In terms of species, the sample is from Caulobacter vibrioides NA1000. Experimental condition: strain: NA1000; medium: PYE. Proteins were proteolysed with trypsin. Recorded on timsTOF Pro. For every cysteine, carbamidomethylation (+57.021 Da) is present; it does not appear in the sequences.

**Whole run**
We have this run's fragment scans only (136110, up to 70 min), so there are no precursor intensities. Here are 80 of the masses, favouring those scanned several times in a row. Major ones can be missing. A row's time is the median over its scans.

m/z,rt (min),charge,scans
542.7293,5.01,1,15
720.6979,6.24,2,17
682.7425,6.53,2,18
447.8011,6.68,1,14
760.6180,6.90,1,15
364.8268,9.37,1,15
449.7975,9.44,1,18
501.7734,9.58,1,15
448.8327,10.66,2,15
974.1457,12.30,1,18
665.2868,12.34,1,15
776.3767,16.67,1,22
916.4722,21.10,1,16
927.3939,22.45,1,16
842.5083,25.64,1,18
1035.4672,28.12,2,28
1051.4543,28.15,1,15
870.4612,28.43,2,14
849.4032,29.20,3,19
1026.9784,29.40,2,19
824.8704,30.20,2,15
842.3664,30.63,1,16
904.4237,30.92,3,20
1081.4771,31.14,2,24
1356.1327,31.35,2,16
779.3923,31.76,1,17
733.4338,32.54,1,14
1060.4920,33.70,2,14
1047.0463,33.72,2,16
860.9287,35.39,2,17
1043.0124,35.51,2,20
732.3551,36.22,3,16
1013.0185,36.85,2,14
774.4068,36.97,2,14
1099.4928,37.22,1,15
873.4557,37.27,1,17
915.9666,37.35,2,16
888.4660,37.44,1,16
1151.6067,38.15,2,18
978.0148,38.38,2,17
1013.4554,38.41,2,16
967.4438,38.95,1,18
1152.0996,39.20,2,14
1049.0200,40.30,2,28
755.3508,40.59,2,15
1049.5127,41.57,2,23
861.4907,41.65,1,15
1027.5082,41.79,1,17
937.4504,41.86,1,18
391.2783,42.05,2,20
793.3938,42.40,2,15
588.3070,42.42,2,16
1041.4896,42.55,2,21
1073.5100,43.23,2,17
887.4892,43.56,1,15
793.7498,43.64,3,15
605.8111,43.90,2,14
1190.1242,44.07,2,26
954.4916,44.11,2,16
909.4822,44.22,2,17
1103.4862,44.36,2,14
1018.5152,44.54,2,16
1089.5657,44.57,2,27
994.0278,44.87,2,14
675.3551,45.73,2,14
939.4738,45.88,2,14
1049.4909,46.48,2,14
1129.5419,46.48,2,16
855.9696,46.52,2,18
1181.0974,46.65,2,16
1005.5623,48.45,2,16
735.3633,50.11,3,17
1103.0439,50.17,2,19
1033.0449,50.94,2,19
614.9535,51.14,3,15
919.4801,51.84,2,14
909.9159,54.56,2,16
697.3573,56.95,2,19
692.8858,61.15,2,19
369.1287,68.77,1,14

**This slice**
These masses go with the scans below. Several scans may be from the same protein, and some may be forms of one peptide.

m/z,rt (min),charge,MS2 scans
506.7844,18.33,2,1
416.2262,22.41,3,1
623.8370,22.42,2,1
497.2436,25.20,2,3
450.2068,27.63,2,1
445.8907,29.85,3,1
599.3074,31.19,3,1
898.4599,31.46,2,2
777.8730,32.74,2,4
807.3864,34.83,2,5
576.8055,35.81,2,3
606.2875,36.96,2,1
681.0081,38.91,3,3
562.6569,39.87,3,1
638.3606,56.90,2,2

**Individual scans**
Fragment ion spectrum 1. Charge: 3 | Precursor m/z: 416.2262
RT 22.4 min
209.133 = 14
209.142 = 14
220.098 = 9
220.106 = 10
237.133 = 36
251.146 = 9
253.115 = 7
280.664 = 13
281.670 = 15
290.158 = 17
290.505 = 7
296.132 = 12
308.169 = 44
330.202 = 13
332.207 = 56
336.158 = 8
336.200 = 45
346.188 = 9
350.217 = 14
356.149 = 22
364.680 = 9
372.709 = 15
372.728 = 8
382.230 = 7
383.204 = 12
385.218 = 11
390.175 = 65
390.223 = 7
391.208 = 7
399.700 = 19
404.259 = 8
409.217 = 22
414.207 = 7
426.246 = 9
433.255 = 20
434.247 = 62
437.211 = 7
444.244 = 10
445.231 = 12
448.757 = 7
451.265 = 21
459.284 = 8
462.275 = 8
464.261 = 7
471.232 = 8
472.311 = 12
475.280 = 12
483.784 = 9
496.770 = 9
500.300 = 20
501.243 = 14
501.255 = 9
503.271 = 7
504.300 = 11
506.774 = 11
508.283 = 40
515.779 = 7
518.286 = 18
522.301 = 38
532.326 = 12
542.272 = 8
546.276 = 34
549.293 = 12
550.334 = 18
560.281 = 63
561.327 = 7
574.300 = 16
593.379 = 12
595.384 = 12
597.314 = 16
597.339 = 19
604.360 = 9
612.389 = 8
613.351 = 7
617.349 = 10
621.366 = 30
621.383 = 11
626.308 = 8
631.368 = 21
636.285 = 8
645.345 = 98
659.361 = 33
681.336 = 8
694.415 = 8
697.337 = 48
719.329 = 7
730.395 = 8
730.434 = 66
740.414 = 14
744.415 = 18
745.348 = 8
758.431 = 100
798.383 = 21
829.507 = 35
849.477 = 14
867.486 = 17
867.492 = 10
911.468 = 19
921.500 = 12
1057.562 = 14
Assignments:
- 253.115: y(2)
- 390.175: y(3)
- 560.281: y(5)
- 697.337: y(6)
- 798.383: y(7)
- 399.700: y(7)²⁺
- 911.468: y(8)
- 574.300: y(10)²⁺
- 383.204: y(10)³⁺
- 237.133: b(2)
- 336.200: b(3)
- 550.334: b(5)
- 744.415: b(7)
- 372.709: b(7)²⁺
- 496.770: y(9)-H2O²⁺
- 532.326: b(5)-H2O
- 209.142: a(2)
- 296.132: internal THG
- 308.169: internal HGL
- 350.217: internal HVL
- 409.217: internal LTHG
- 445.231: internal HGLH
- 451.265: internal HVLT
- 471.232: internal GLHY
Call: VHVLTHGLHYA
Chance of being right: 0.99
Protein: Branched-chain-amino-acid aminotransferase (ilvE, A0A0H3CB77)

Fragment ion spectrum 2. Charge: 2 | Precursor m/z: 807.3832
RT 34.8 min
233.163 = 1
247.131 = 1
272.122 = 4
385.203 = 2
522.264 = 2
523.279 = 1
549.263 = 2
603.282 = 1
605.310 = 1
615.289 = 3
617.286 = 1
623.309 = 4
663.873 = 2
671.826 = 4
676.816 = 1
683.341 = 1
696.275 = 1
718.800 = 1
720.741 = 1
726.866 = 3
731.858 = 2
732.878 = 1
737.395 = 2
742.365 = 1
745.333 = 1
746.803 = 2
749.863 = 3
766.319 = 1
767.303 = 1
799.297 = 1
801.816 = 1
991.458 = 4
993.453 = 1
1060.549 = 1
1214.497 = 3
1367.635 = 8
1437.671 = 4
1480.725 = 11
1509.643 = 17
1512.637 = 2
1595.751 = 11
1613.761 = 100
Assignments:
- 247.131: y(2)
- 766.319: y(6)
- 991.458: y(8)
- 615.289: y(10)²⁺
- 671.826: y(11)²⁺
- 749.863: y(13)²⁺
- 272.122: b(3)
- 385.203: b(4)
- 522.264: b(5)
- 623.309: b(6)
- 1060.549: b(10)
- 1367.635: b(12)
- 1480.725: b(13)
- 605.310: b(6)-H2O
- 731.858: b(13)-H2O²⁺
- 1613.761: parent
- 745.333: internal PKPDCF
Call: DGVLHTPKPDCFLD
Chance of being right: 0.99
Protein: Branched-chain-amino-acid aminotransferase (ilvE, A0A0H3CB77)

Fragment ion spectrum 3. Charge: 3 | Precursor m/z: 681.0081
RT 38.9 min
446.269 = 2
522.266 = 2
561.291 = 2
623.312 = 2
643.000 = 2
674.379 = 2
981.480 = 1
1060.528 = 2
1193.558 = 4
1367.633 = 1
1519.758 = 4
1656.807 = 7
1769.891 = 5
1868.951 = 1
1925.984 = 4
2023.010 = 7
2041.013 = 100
Relative to scan 2, the neutral mass is about 427.25 Da heavier. Shared peaks include that scan's b(5), b(6), b(10) and b(12). Shifted by that mass: scan 2's y(2) to 674.379 (y(6) here), y(6) to 1193.558 (y(10) here).
Assignments:
- 446.269: y(4)
- 561.291: y(5)
- 674.379: y(6)
- 981.480: y(8)
- 1193.558: y(10)
- 1519.758: y(13)
- 1656.807: y(14)
- 1769.891: y(15)
- 1868.951: y(16)
- 1925.984: y(17)
- 522.266: b(5)
- 623.312: b(6)
- 1060.528: b(10)
- 1367.633: b(12)
- 2041.013: parent
Call: DGVLHTPKPDCFLDGITR
Chance of being right: 0.99
Protein: Branched-chain-amino-acid aminotransferase (ilvE, A0A0H3CB77)

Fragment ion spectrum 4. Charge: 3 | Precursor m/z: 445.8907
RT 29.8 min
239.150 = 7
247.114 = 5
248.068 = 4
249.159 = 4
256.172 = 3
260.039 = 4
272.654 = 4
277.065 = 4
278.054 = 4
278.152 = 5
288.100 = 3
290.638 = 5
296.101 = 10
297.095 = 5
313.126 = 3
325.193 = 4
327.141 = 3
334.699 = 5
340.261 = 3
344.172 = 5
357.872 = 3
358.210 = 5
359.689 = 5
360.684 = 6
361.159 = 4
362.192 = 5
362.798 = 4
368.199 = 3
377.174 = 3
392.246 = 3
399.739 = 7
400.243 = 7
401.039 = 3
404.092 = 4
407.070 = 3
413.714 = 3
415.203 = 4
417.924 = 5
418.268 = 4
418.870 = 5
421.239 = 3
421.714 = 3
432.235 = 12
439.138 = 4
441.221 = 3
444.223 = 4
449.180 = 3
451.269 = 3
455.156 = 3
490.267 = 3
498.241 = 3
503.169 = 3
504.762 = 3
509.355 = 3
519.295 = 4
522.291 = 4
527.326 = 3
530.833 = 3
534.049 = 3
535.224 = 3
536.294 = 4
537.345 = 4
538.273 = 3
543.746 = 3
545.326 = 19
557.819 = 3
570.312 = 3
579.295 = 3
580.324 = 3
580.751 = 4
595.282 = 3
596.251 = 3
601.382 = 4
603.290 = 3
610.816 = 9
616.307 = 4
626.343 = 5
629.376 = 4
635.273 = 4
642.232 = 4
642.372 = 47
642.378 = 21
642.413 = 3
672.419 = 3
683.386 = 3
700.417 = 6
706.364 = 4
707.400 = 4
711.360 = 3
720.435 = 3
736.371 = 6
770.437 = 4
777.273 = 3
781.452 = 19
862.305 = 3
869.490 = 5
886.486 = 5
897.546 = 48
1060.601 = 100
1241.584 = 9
Assignments:
- 432.235: y(3)
- 545.326: y(4)
- 642.372: y(5)
- 399.739: y(6)²⁺
- 897.546: y(7)
- 1060.601: y(8)
- 610.816: y(9)²⁺
- 344.172: y(2)-NH3
- 415.203: y(3)-NH3
- 781.452: y(6)-NH3
- 522.291: y(8)-NH3²⁺
- 248.068: a(2)
Call: DCYVRPIAWR
Chance of being right: 0.99
Protein: Branched-chain-amino-acid aminotransferase (ilvE, A0A0H3CB77)

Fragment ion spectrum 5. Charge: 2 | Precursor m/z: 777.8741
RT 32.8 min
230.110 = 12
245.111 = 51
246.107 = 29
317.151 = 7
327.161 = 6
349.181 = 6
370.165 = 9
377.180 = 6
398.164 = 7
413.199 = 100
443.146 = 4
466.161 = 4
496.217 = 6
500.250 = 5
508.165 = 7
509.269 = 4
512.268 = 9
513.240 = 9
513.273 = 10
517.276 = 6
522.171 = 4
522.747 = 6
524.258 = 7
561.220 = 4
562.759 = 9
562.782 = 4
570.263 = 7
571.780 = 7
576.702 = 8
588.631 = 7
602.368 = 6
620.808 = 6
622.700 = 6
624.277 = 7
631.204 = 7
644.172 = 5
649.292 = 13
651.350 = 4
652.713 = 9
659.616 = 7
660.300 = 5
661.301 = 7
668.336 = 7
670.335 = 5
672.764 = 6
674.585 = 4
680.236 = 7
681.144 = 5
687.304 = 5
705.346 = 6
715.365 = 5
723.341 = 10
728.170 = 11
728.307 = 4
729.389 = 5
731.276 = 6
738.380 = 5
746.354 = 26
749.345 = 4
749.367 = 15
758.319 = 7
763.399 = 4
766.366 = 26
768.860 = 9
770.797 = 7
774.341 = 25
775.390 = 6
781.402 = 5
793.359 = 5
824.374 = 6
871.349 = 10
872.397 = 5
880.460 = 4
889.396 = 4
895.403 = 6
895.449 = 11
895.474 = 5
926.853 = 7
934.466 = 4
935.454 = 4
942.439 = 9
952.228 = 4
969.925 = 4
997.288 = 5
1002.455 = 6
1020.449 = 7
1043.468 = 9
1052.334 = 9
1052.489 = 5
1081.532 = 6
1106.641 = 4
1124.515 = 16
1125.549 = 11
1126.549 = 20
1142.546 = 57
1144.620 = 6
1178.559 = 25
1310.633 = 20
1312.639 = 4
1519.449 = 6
Assignments:
- 245.111: y(2)
- 413.199: y(4)
- 512.268: y(5)
- 781.402: y(8)
- 895.449: y(9)
- 1081.532: y(11)
- 1178.559: y(12)
- 230.110: b(3)
- 377.180: b(4)
- 660.300: b(7)
- 774.341: b(8)
- 942.439: b(10)
- 1043.468: b(11)
- 1142.546: b(12)
- 1310.633: b(14)
- 763.399: y(8)-H2O
- 513.240: b(6)-H2O
- 1124.515: b(12)-H2O
- 768.860: parent-H2O²⁺
- 398.164: internal PGEN
Call: SAAFPGENPATVPAPE
Chance of being right: 0.99
Protein: Short chain dehydrogenase (CCNA_01728, A0A0H3C836)

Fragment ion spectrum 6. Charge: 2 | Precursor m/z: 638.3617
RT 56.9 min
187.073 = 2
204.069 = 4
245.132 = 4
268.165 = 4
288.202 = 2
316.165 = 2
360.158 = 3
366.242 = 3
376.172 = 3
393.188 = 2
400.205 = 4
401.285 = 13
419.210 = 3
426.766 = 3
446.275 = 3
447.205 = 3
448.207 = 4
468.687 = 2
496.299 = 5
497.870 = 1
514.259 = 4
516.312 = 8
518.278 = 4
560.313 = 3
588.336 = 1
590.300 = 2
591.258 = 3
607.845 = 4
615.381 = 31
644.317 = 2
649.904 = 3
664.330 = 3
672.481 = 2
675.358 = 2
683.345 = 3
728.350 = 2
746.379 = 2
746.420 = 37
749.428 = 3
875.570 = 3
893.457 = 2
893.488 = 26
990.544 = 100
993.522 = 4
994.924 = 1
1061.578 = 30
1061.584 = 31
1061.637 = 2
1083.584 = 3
Assignments:
- 288.202: y(2)
- 401.285: y(3)
- 516.312: y(4)
- 615.381: y(5)
- 746.420: y(6)
- 893.488: y(7)
- 990.544: y(8)
- 1061.584: y(9)
- 268.165: b(3)-H2O
- 1083.584: b(10)-H2O
- 316.165: internal APF
- 447.205: internal APFM
Call: TIAPFMVDLLR
Chance of being right: 0.99
Protein: Short chain dehydrogenase (CCNA_01728, A0A0H3C836)

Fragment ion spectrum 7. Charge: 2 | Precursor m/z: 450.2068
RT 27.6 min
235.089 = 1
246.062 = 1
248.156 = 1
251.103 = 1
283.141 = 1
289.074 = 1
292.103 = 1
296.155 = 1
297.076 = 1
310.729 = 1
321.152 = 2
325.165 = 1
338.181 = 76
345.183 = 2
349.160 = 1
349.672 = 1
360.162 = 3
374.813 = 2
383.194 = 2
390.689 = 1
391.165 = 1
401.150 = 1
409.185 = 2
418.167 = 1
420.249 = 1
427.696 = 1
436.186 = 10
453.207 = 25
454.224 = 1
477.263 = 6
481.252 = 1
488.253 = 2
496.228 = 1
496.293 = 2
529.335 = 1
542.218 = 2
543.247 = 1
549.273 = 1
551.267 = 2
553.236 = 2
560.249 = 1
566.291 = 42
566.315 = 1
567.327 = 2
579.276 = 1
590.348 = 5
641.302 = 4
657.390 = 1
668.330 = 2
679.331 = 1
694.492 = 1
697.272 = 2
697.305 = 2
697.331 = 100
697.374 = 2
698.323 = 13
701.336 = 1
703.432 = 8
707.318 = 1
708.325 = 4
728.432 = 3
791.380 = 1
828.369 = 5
Assignments:
- 338.181: y(2)
- 453.207: y(3)
- 566.291: y(4)
- 697.331: y(5)
- 828.369: y(6)
- 321.152: y(2)-NH3
Call: AMMLDYR
Chance of being right: 0.99
Protein: Branched-chain-amino-acid aminotransferase (ilvE, A0A0H3CB77)

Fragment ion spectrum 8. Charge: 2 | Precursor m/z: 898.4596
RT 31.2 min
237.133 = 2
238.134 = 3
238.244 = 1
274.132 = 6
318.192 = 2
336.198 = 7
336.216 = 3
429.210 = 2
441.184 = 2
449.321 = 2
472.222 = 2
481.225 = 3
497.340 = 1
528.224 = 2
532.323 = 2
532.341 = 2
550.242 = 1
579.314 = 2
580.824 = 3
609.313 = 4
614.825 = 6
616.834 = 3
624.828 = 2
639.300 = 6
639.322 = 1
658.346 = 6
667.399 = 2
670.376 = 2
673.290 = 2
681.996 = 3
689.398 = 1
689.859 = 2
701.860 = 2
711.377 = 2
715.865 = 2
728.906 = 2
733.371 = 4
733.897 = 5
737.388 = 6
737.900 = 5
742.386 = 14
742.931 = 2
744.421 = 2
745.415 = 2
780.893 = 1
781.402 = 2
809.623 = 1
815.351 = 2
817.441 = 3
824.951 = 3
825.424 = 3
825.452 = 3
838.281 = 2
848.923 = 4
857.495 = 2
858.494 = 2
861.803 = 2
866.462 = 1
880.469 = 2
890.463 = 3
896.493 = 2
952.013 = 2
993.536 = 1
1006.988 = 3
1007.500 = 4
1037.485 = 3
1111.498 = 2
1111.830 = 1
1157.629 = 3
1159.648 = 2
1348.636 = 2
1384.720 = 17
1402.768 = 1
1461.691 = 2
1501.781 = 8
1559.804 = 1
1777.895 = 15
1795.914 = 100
Against scan 1, this peptide measures about 549.25 Da heavier. The peaks in common include that scan's b(2), b(3) and b(7). Moved by the same mass, divided by the ion's charge: that scan's y(10)²⁺ to 848.923 (y(15)²⁺ here).
Assignments:
- 481.225: y(4)
- 639.300: y(6)
- 1559.804: y(14)
- 848.923: y(15)²⁺
- 237.133: b(2)
- 336.198: b(3)
- 744.421: b(7)
- 857.495: b(8)
- 1157.629: b(10)
- 579.314: b(10)²⁺
- 614.825: b(11)²⁺
- 658.346: b(12)²⁺
- 701.860: b(13)²⁺
- 1501.781: b(14)
- 550.242: y(5)-H2O
- 318.192: b(3)-H2O
- 532.323: b(5)-H2O
- 1384.720: b(13)-H2O
- 742.386: b(14)-H2O²⁺
- 1795.914: parent
Call: VHVLTHGLHYASSVFE
Chance of being right: 0.99
Protein: Branched-chain-amino-acid aminotransferase (ilvE, A0A0H3CB77)

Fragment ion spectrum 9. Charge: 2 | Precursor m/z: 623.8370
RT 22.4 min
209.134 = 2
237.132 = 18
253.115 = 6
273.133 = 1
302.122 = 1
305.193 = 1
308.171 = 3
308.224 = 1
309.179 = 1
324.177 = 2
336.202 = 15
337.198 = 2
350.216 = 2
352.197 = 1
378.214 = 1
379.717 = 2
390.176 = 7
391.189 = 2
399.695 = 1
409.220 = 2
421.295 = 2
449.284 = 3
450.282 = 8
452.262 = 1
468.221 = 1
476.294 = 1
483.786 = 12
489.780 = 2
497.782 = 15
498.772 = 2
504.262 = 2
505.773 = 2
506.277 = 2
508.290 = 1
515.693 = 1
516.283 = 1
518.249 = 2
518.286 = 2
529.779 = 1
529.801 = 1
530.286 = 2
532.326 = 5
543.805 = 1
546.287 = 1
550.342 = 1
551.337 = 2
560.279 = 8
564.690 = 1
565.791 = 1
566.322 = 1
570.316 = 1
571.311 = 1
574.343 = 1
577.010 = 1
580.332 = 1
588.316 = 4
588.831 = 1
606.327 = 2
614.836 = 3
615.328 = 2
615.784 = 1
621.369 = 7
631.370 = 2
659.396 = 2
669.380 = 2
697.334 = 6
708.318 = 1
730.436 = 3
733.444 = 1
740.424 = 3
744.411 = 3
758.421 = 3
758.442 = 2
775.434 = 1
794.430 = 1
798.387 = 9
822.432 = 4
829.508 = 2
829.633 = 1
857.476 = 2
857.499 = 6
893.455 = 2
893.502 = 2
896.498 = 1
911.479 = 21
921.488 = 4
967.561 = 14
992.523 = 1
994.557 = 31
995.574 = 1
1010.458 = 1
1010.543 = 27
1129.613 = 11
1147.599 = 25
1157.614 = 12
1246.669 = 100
The same neutral mass as scan 1, at another charge and at about the same time. Shared peaks include that scan's b(7), y(2), y(3), y(5), y(6), y(7), y(7)²⁺ and y(8).
Assignments:
- 253.115: y(2)
- 390.176: y(3)
- 560.279: y(5)
- 697.334: y(6)
- 798.387: y(7)
- 399.695: y(7)²⁺
- 911.479: y(8)
- 1010.543: y(9)
- 505.773: y(9)²⁺
- 1147.599: y(10)
- 237.132: b(2)
- 336.202: b(3)
- 449.284: b(4)
- 550.342: b(5)
- 744.411: b(7)
- 857.499: b(8)
- 994.557: b(9)
- 497.782: b(9)²⁺
- 1157.614: b(10)
- 893.455: y(8)-H2O
- 992.523: y(9)-H2O
- 532.326: b(5)-H2O
- 669.380: b(6)-H2O
- 570.316: b(10)-H2O²⁺
- 614.836: parent-H2O²⁺
- 615.328: parent-NH3²⁺
- 1246.669: parent
- 308.171: internal HGL
- 350.216: internal HVL
- 352.197: internal LTH
- 409.220: internal LTHG
- 506.277: y(9)²⁺ iso1
Call: VHVLTHGLHYA
Chance of being right: 0.99
Protein: Branched-chain-amino-acid aminotransferase (ilvE, A0A0H3CB77)

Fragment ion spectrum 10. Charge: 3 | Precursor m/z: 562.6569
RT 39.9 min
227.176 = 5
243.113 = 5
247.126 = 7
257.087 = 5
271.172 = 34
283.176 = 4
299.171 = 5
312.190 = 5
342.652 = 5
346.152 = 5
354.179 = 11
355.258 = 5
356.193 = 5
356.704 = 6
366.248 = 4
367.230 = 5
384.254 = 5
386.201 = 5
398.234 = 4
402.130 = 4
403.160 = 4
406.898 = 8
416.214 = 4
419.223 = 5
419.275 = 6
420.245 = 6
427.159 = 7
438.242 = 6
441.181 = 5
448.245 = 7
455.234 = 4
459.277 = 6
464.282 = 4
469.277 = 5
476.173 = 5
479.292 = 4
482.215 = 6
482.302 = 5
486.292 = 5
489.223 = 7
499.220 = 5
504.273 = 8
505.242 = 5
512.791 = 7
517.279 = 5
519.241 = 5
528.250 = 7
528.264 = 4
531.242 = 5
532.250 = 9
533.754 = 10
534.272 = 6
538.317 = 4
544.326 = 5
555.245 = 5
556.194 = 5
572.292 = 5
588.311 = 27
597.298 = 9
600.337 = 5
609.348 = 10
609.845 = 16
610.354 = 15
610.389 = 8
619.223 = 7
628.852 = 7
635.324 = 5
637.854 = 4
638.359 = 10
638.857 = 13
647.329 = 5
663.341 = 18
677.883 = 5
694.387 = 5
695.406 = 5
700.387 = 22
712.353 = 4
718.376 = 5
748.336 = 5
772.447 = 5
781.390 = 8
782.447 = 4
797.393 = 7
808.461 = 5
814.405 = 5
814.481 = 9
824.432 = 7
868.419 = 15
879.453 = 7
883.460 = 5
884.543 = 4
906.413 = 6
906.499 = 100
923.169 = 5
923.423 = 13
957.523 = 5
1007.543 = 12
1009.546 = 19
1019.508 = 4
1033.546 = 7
Assignments:
- 486.292: y(4)
- 906.499: y(8)
- 1007.543: y(9)
- 504.273: y(9)²⁺
- 609.348: y(11)²⁺
- 637.854: y(12)²⁺
- 694.387: y(13)²⁺
- 772.447: y(15)²⁺
- 299.171: b(4)
- 469.277: b(6)
- 600.337: y(11)-H2O²⁺
- 628.852: y(12)-H2O²⁺
- 312.190: internal PLT
- 367.230: internal VLGP
- 663.341: internal PVSHLE
Call: AAGVLGPLTPVSHLEPK
Chance of being right: 0.75
Protein: Short chain dehydrogenase (CCNA_01728, A0A0H3C836), if the peptide is right

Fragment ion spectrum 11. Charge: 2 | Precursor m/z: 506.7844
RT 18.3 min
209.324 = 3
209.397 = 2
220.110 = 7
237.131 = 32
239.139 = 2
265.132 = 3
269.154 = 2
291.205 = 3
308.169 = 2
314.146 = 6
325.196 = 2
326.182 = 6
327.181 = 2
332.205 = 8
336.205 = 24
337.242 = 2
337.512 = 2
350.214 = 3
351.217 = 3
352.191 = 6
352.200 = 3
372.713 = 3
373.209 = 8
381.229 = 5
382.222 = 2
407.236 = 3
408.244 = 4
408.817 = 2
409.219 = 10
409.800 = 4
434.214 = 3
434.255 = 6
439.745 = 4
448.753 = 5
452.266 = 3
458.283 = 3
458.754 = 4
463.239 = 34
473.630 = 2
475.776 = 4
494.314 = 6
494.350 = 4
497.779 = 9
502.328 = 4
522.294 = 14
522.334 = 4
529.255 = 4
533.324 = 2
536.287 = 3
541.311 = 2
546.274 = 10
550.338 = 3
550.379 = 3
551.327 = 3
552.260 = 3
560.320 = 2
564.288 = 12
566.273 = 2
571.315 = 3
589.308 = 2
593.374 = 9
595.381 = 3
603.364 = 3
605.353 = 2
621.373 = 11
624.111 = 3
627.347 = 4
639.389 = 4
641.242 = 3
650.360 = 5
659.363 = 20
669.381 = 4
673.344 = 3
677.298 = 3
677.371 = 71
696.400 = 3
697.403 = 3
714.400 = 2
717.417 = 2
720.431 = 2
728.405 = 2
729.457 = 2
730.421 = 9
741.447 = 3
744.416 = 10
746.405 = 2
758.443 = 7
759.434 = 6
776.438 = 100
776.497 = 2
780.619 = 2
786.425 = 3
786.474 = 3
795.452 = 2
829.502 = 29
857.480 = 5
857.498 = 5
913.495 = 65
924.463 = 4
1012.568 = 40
Relative to scan 1, this peptide measures about 234.10 Da lighter. Shared peaks include scan 1's b(2), b(3), b(5), b(7) and b(7)²⁺. Moved by the same mass: that scan's y(5) to 326.182 (y(3) here), y(6) to 463.239 (y(4) here), y(7) to 564.288 (y(5) here), y(8) to 677.371 (y(6) here).
Assignments:
- 326.182: y(3)
- 463.239: y(4)
- 564.288: y(5)
- 677.371: y(6)
- 776.438: y(7)
- 913.495: y(8)
- 237.131: b(2)
- 336.205: b(3)
- 550.338: b(5)
- 744.416: b(7)
- 372.713: b(7)²⁺
- 857.498: b(8)
- 308.169: y(3)-H2O
- 546.274: y(5)-H2O
- 659.363: y(6)-H2O
- 669.381: b(6)-H2O
- 829.502: a(8)
- 497.779: parent-H2O²⁺
- 1012.568: parent
- 352.200: internal LTH
- 409.219: internal LTHG
Call: VHVLTHGLH
Chance of being right: 0.99
Protein: Branched-chain-amino-acid aminotransferase (ilvE, A0A0H3CB77)

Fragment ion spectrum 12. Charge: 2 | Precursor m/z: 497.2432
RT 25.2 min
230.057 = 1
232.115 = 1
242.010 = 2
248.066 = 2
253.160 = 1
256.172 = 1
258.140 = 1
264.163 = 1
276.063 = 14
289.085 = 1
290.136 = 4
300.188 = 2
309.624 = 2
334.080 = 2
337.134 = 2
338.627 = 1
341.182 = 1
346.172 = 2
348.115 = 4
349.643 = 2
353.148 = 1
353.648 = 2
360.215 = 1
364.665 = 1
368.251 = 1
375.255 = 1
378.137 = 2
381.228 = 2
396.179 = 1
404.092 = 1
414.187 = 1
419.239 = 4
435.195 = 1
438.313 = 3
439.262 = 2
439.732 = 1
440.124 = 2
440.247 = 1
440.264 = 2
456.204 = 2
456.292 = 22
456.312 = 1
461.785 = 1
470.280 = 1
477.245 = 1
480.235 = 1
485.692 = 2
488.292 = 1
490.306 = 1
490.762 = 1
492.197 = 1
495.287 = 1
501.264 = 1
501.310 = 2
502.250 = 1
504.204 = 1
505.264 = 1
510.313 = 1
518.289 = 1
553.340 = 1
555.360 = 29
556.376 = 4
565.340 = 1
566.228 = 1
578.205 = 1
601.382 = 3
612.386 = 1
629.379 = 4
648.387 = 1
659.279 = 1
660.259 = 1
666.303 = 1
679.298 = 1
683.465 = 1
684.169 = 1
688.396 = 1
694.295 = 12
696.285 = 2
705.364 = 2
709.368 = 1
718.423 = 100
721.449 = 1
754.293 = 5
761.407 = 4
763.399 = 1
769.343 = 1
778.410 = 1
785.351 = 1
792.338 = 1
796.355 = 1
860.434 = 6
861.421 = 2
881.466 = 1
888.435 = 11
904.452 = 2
Relative to scan 4, the neutral mass is about 342.18 Da lighter. Shifted by that mass, divided by the ion's charge: that scan's y(5) to 300.188 (y(3) here), y(7) to 555.360 (y(5) here), y(8) to 718.423 (y(6) here), y(9)²⁺ to 439.732 (y(7)²⁺ here).
Assignments:
- 300.188: y(3)
- 456.292: y(4)
- 555.360: y(5)
- 718.423: y(6)
- 439.732: y(7)²⁺
- 276.063: b(2)
- 694.295: b(5)
- 396.179: b(6)²⁺
- 904.452: b(7)
- 439.262: y(4)-NH3
- 861.421: y(7)-NH3
- 248.066: a(2)
- 666.303: a(5)
- 419.239: internal YVR
Call: DCYVRPIA
Chance of being right: 0.99
Protein: Branched-chain-amino-acid aminotransferase (ilvE, A0A0H3CB77)

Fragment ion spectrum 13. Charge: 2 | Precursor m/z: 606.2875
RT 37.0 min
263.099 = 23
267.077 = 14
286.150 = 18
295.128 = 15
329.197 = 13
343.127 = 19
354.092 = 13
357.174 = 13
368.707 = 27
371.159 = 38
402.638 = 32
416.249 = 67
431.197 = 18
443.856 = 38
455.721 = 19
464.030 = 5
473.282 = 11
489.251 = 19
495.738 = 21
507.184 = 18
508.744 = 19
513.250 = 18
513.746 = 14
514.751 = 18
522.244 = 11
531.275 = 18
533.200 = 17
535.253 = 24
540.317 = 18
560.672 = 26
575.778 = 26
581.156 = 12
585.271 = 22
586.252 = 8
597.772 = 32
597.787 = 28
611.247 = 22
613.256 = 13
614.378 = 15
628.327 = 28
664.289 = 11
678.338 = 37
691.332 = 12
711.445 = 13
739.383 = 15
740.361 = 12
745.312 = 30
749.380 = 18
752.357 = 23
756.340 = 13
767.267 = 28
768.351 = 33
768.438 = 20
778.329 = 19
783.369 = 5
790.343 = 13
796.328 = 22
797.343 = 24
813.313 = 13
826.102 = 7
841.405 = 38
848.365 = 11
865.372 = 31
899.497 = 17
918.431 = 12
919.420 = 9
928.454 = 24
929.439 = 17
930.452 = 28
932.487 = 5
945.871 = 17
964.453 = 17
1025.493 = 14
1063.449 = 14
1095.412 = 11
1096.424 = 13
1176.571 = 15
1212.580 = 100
Assignments:
- 416.249: y(4)
- 531.275: y(5)
- 678.338: y(6)
- 841.405: y(7)
- 1025.493: y(9)
- 513.250: y(9)²⁺
- 796.328: b(6)
- 455.721: y(8)-H2O²⁺
- 597.772: parent-NH3²⁺
Call: WPSYFDPATK
Chance of being right: 0.99
Protein: Branched-chain-amino-acid aminotransferase (ilvE, A0A0H3CB77)

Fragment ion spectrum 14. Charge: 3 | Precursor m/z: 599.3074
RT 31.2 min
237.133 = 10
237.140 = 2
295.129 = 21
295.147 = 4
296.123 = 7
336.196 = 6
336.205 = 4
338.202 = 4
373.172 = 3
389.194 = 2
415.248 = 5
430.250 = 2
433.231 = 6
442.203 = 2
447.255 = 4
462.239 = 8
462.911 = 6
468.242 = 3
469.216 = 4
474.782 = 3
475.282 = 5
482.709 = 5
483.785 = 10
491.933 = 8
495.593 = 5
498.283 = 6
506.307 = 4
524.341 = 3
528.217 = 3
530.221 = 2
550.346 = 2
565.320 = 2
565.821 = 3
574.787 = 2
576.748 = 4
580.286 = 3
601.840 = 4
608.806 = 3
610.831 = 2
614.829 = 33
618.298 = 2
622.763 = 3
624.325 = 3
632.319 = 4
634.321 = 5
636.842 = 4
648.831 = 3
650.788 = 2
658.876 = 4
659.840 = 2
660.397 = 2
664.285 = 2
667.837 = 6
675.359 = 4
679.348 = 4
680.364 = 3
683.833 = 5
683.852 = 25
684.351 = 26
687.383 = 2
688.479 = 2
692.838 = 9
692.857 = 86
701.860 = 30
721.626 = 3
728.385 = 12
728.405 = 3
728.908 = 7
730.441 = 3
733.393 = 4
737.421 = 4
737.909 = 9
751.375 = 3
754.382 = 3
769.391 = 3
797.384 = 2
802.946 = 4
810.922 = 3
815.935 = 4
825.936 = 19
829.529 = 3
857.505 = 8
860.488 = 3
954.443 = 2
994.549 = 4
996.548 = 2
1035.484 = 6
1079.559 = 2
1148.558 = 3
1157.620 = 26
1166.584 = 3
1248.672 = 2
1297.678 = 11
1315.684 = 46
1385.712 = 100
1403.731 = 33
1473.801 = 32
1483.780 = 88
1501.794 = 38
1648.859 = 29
The same neutral mass as scan 8, at another charge and at about the same time. Recurring here: that scan's b(2), b(3), b(8), b(10), b(11)²⁺, b(13)²⁺ and b(14).
Assignments:
- 295.129: y(2)
- 237.133: b(2)
- 336.205: b(3)
- 550.346: b(5)
- 687.383: b(6)
- 857.505: b(8)
- 994.549: b(9)
- 1157.620: b(10)
- 614.829: b(11)²⁺
- 1315.684: b(12)
- 701.860: b(13)²⁺
- 1501.794: b(14)
- 1648.859: b(15)
- 1297.678: b(12)-H2O
- 692.857: b(13)-H2O²⁺
- 1483.780: b(14)-H2O
- 815.935: b(15)-H2O²⁺
- 1473.801: a(14)
Call: VHVLTHGLHYASSVFE
Chance of being right: 0.99
Protein: Branched-chain-amino-acid aminotransferase (ilvE, A0A0H3CB77)

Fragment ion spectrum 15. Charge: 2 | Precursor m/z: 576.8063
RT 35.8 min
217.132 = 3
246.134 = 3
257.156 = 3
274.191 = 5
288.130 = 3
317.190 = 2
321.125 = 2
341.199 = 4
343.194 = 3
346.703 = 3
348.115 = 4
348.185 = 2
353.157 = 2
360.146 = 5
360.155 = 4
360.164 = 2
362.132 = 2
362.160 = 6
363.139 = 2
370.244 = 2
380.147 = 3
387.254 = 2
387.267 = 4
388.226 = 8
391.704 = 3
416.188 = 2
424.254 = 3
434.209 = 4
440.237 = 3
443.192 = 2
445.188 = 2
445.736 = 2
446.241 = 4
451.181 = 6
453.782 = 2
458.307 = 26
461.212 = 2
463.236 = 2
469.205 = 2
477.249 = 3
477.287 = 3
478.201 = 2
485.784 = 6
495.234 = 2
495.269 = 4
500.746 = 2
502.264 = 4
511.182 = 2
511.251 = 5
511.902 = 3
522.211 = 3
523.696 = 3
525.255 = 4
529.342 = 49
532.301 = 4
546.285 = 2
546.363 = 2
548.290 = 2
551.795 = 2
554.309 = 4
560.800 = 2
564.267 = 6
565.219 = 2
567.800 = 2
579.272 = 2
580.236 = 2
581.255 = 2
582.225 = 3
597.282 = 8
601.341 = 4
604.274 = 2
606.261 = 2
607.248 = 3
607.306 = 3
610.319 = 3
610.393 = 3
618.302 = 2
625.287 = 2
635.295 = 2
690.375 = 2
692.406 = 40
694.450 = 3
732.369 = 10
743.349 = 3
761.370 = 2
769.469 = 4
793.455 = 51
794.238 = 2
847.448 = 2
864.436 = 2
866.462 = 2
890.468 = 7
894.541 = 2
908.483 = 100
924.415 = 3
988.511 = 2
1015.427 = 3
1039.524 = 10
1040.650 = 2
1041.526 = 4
Assignments:
- 274.191: y(2)
- 387.267: y(3)
- 458.307: y(4)
- 529.342: y(5)
- 692.406: y(6)
- 346.703: y(6)²⁺
- 793.455: y(7)
- 908.483: y(8)
- 1039.524: y(9)
- 360.155: b(3)
- 461.212: b(4)
- 257.156: y(2)-NH3
- 370.244: y(3)-NH3
- 388.226: y(7)-H2O²⁺
- 890.468: y(8)-H2O
- 445.736: y(8)-H2O²⁺
- 446.241: y(8)-NH3²⁺
- 511.251: y(9)-H2O²⁺
- 443.192: b(4)-H2O
- 606.261: b(5)-H2O
- 567.800: parent-H2O²⁺
- 362.132: internal DTY-H2O
- 380.147: internal DTY
- 451.181: internal DTYA
- 511.182: internal MDTY
Call: LMDTYAALVR
Chance of being right: 0.99
Protein: Branched-chain-amino-acid aminotransferase (ilvE, A0A0H3CB77)

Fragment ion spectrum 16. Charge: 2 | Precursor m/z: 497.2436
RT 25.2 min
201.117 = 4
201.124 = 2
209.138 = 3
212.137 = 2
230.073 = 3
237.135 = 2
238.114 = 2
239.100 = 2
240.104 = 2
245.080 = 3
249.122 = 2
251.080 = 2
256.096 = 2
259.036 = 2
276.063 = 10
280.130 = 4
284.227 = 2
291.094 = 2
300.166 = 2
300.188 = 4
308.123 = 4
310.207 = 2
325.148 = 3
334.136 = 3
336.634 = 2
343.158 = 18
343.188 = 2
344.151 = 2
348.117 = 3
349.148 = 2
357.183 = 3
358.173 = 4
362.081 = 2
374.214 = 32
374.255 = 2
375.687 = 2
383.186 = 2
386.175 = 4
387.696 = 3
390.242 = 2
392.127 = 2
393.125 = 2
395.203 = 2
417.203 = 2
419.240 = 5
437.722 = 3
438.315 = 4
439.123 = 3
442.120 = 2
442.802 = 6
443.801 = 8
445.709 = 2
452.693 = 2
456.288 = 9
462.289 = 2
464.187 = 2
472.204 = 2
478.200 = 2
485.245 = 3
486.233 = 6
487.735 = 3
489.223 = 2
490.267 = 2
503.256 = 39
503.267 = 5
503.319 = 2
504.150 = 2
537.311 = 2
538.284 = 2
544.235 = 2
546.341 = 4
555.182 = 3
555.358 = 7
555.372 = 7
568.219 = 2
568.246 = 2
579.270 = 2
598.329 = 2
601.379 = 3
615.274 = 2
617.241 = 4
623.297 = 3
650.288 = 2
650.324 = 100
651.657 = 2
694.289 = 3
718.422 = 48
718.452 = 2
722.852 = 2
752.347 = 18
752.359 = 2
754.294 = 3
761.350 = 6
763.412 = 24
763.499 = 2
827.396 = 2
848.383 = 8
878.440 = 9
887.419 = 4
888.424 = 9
The same precursor as scan 12 and at about the same time. Recurring here: scan 12's b(2), b(5), y(3), y(4), y(5) and y(6).
Assignments:
- 300.188: y(3)
- 456.288: y(4)
- 555.358: y(5)
- 718.422: y(6)
- 878.440: y(7)
- 276.063: b(2)
- 439.123: b(3)
- 694.289: b(5)
- 887.419: b(7)-NH3
Call: DCYVRPIA
Chance of being right: 0.95
Protein: Branched-chain-amino-acid aminotransferase (ilvE, A0A0H3CB77)

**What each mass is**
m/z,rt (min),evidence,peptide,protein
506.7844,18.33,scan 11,VHVLTHGLH,ilvE
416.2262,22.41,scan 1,VHVLTHGLHYA,ilvE
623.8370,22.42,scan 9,VHVLTHGLHYA,ilvE
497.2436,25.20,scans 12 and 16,DCYVRPIA,ilvE
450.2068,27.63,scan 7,AMMLDYR,ilvE
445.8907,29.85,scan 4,DCYVRPIAWR,ilvE
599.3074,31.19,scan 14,VHVLTHGLHYASSVFE,ilvE
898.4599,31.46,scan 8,VHVLTHGLHYASSVFE,ilvE
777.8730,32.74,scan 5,SAAFPGENPATVPAPE,Short chain dehydrogenase (A0A0H3C836)
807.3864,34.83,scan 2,DGVLHTPKPDCFLD,ilvE
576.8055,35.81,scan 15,LMDTYAALVR,ilvE
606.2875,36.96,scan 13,WPSYFDPATK,ilvE
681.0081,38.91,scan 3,DGVLHTPKPDCFLDGITR,ilvE
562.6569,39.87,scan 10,AAGVLGPLTPVSHLEPK (uncertain),"Short chain dehydrogenase (A0A0H3C836), if the peptide is right"
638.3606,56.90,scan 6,TIAPFMVDLLR,Short chain dehydrogenase (A0A0H3C836)

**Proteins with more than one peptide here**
- Scans 1, 2, 3, 4, 7, 8, 9, 11, 12, 13, 14, 15 and 16: 10 peptides of Branched-chain-amino-acid aminotransferase (ilvE, A0A0H3CB77). These scans cover residues 27-42, 94-103, 126-135, 182-188, 204-221 and 280-289 of its 296 residues.
- Scans 5 and 6: 2 peptides of Short chain dehydrogenase (CCNA_01728, A0A0H3C836). These scans cover residues 201-227 of its 251 residues. Scan 10 may belong here too.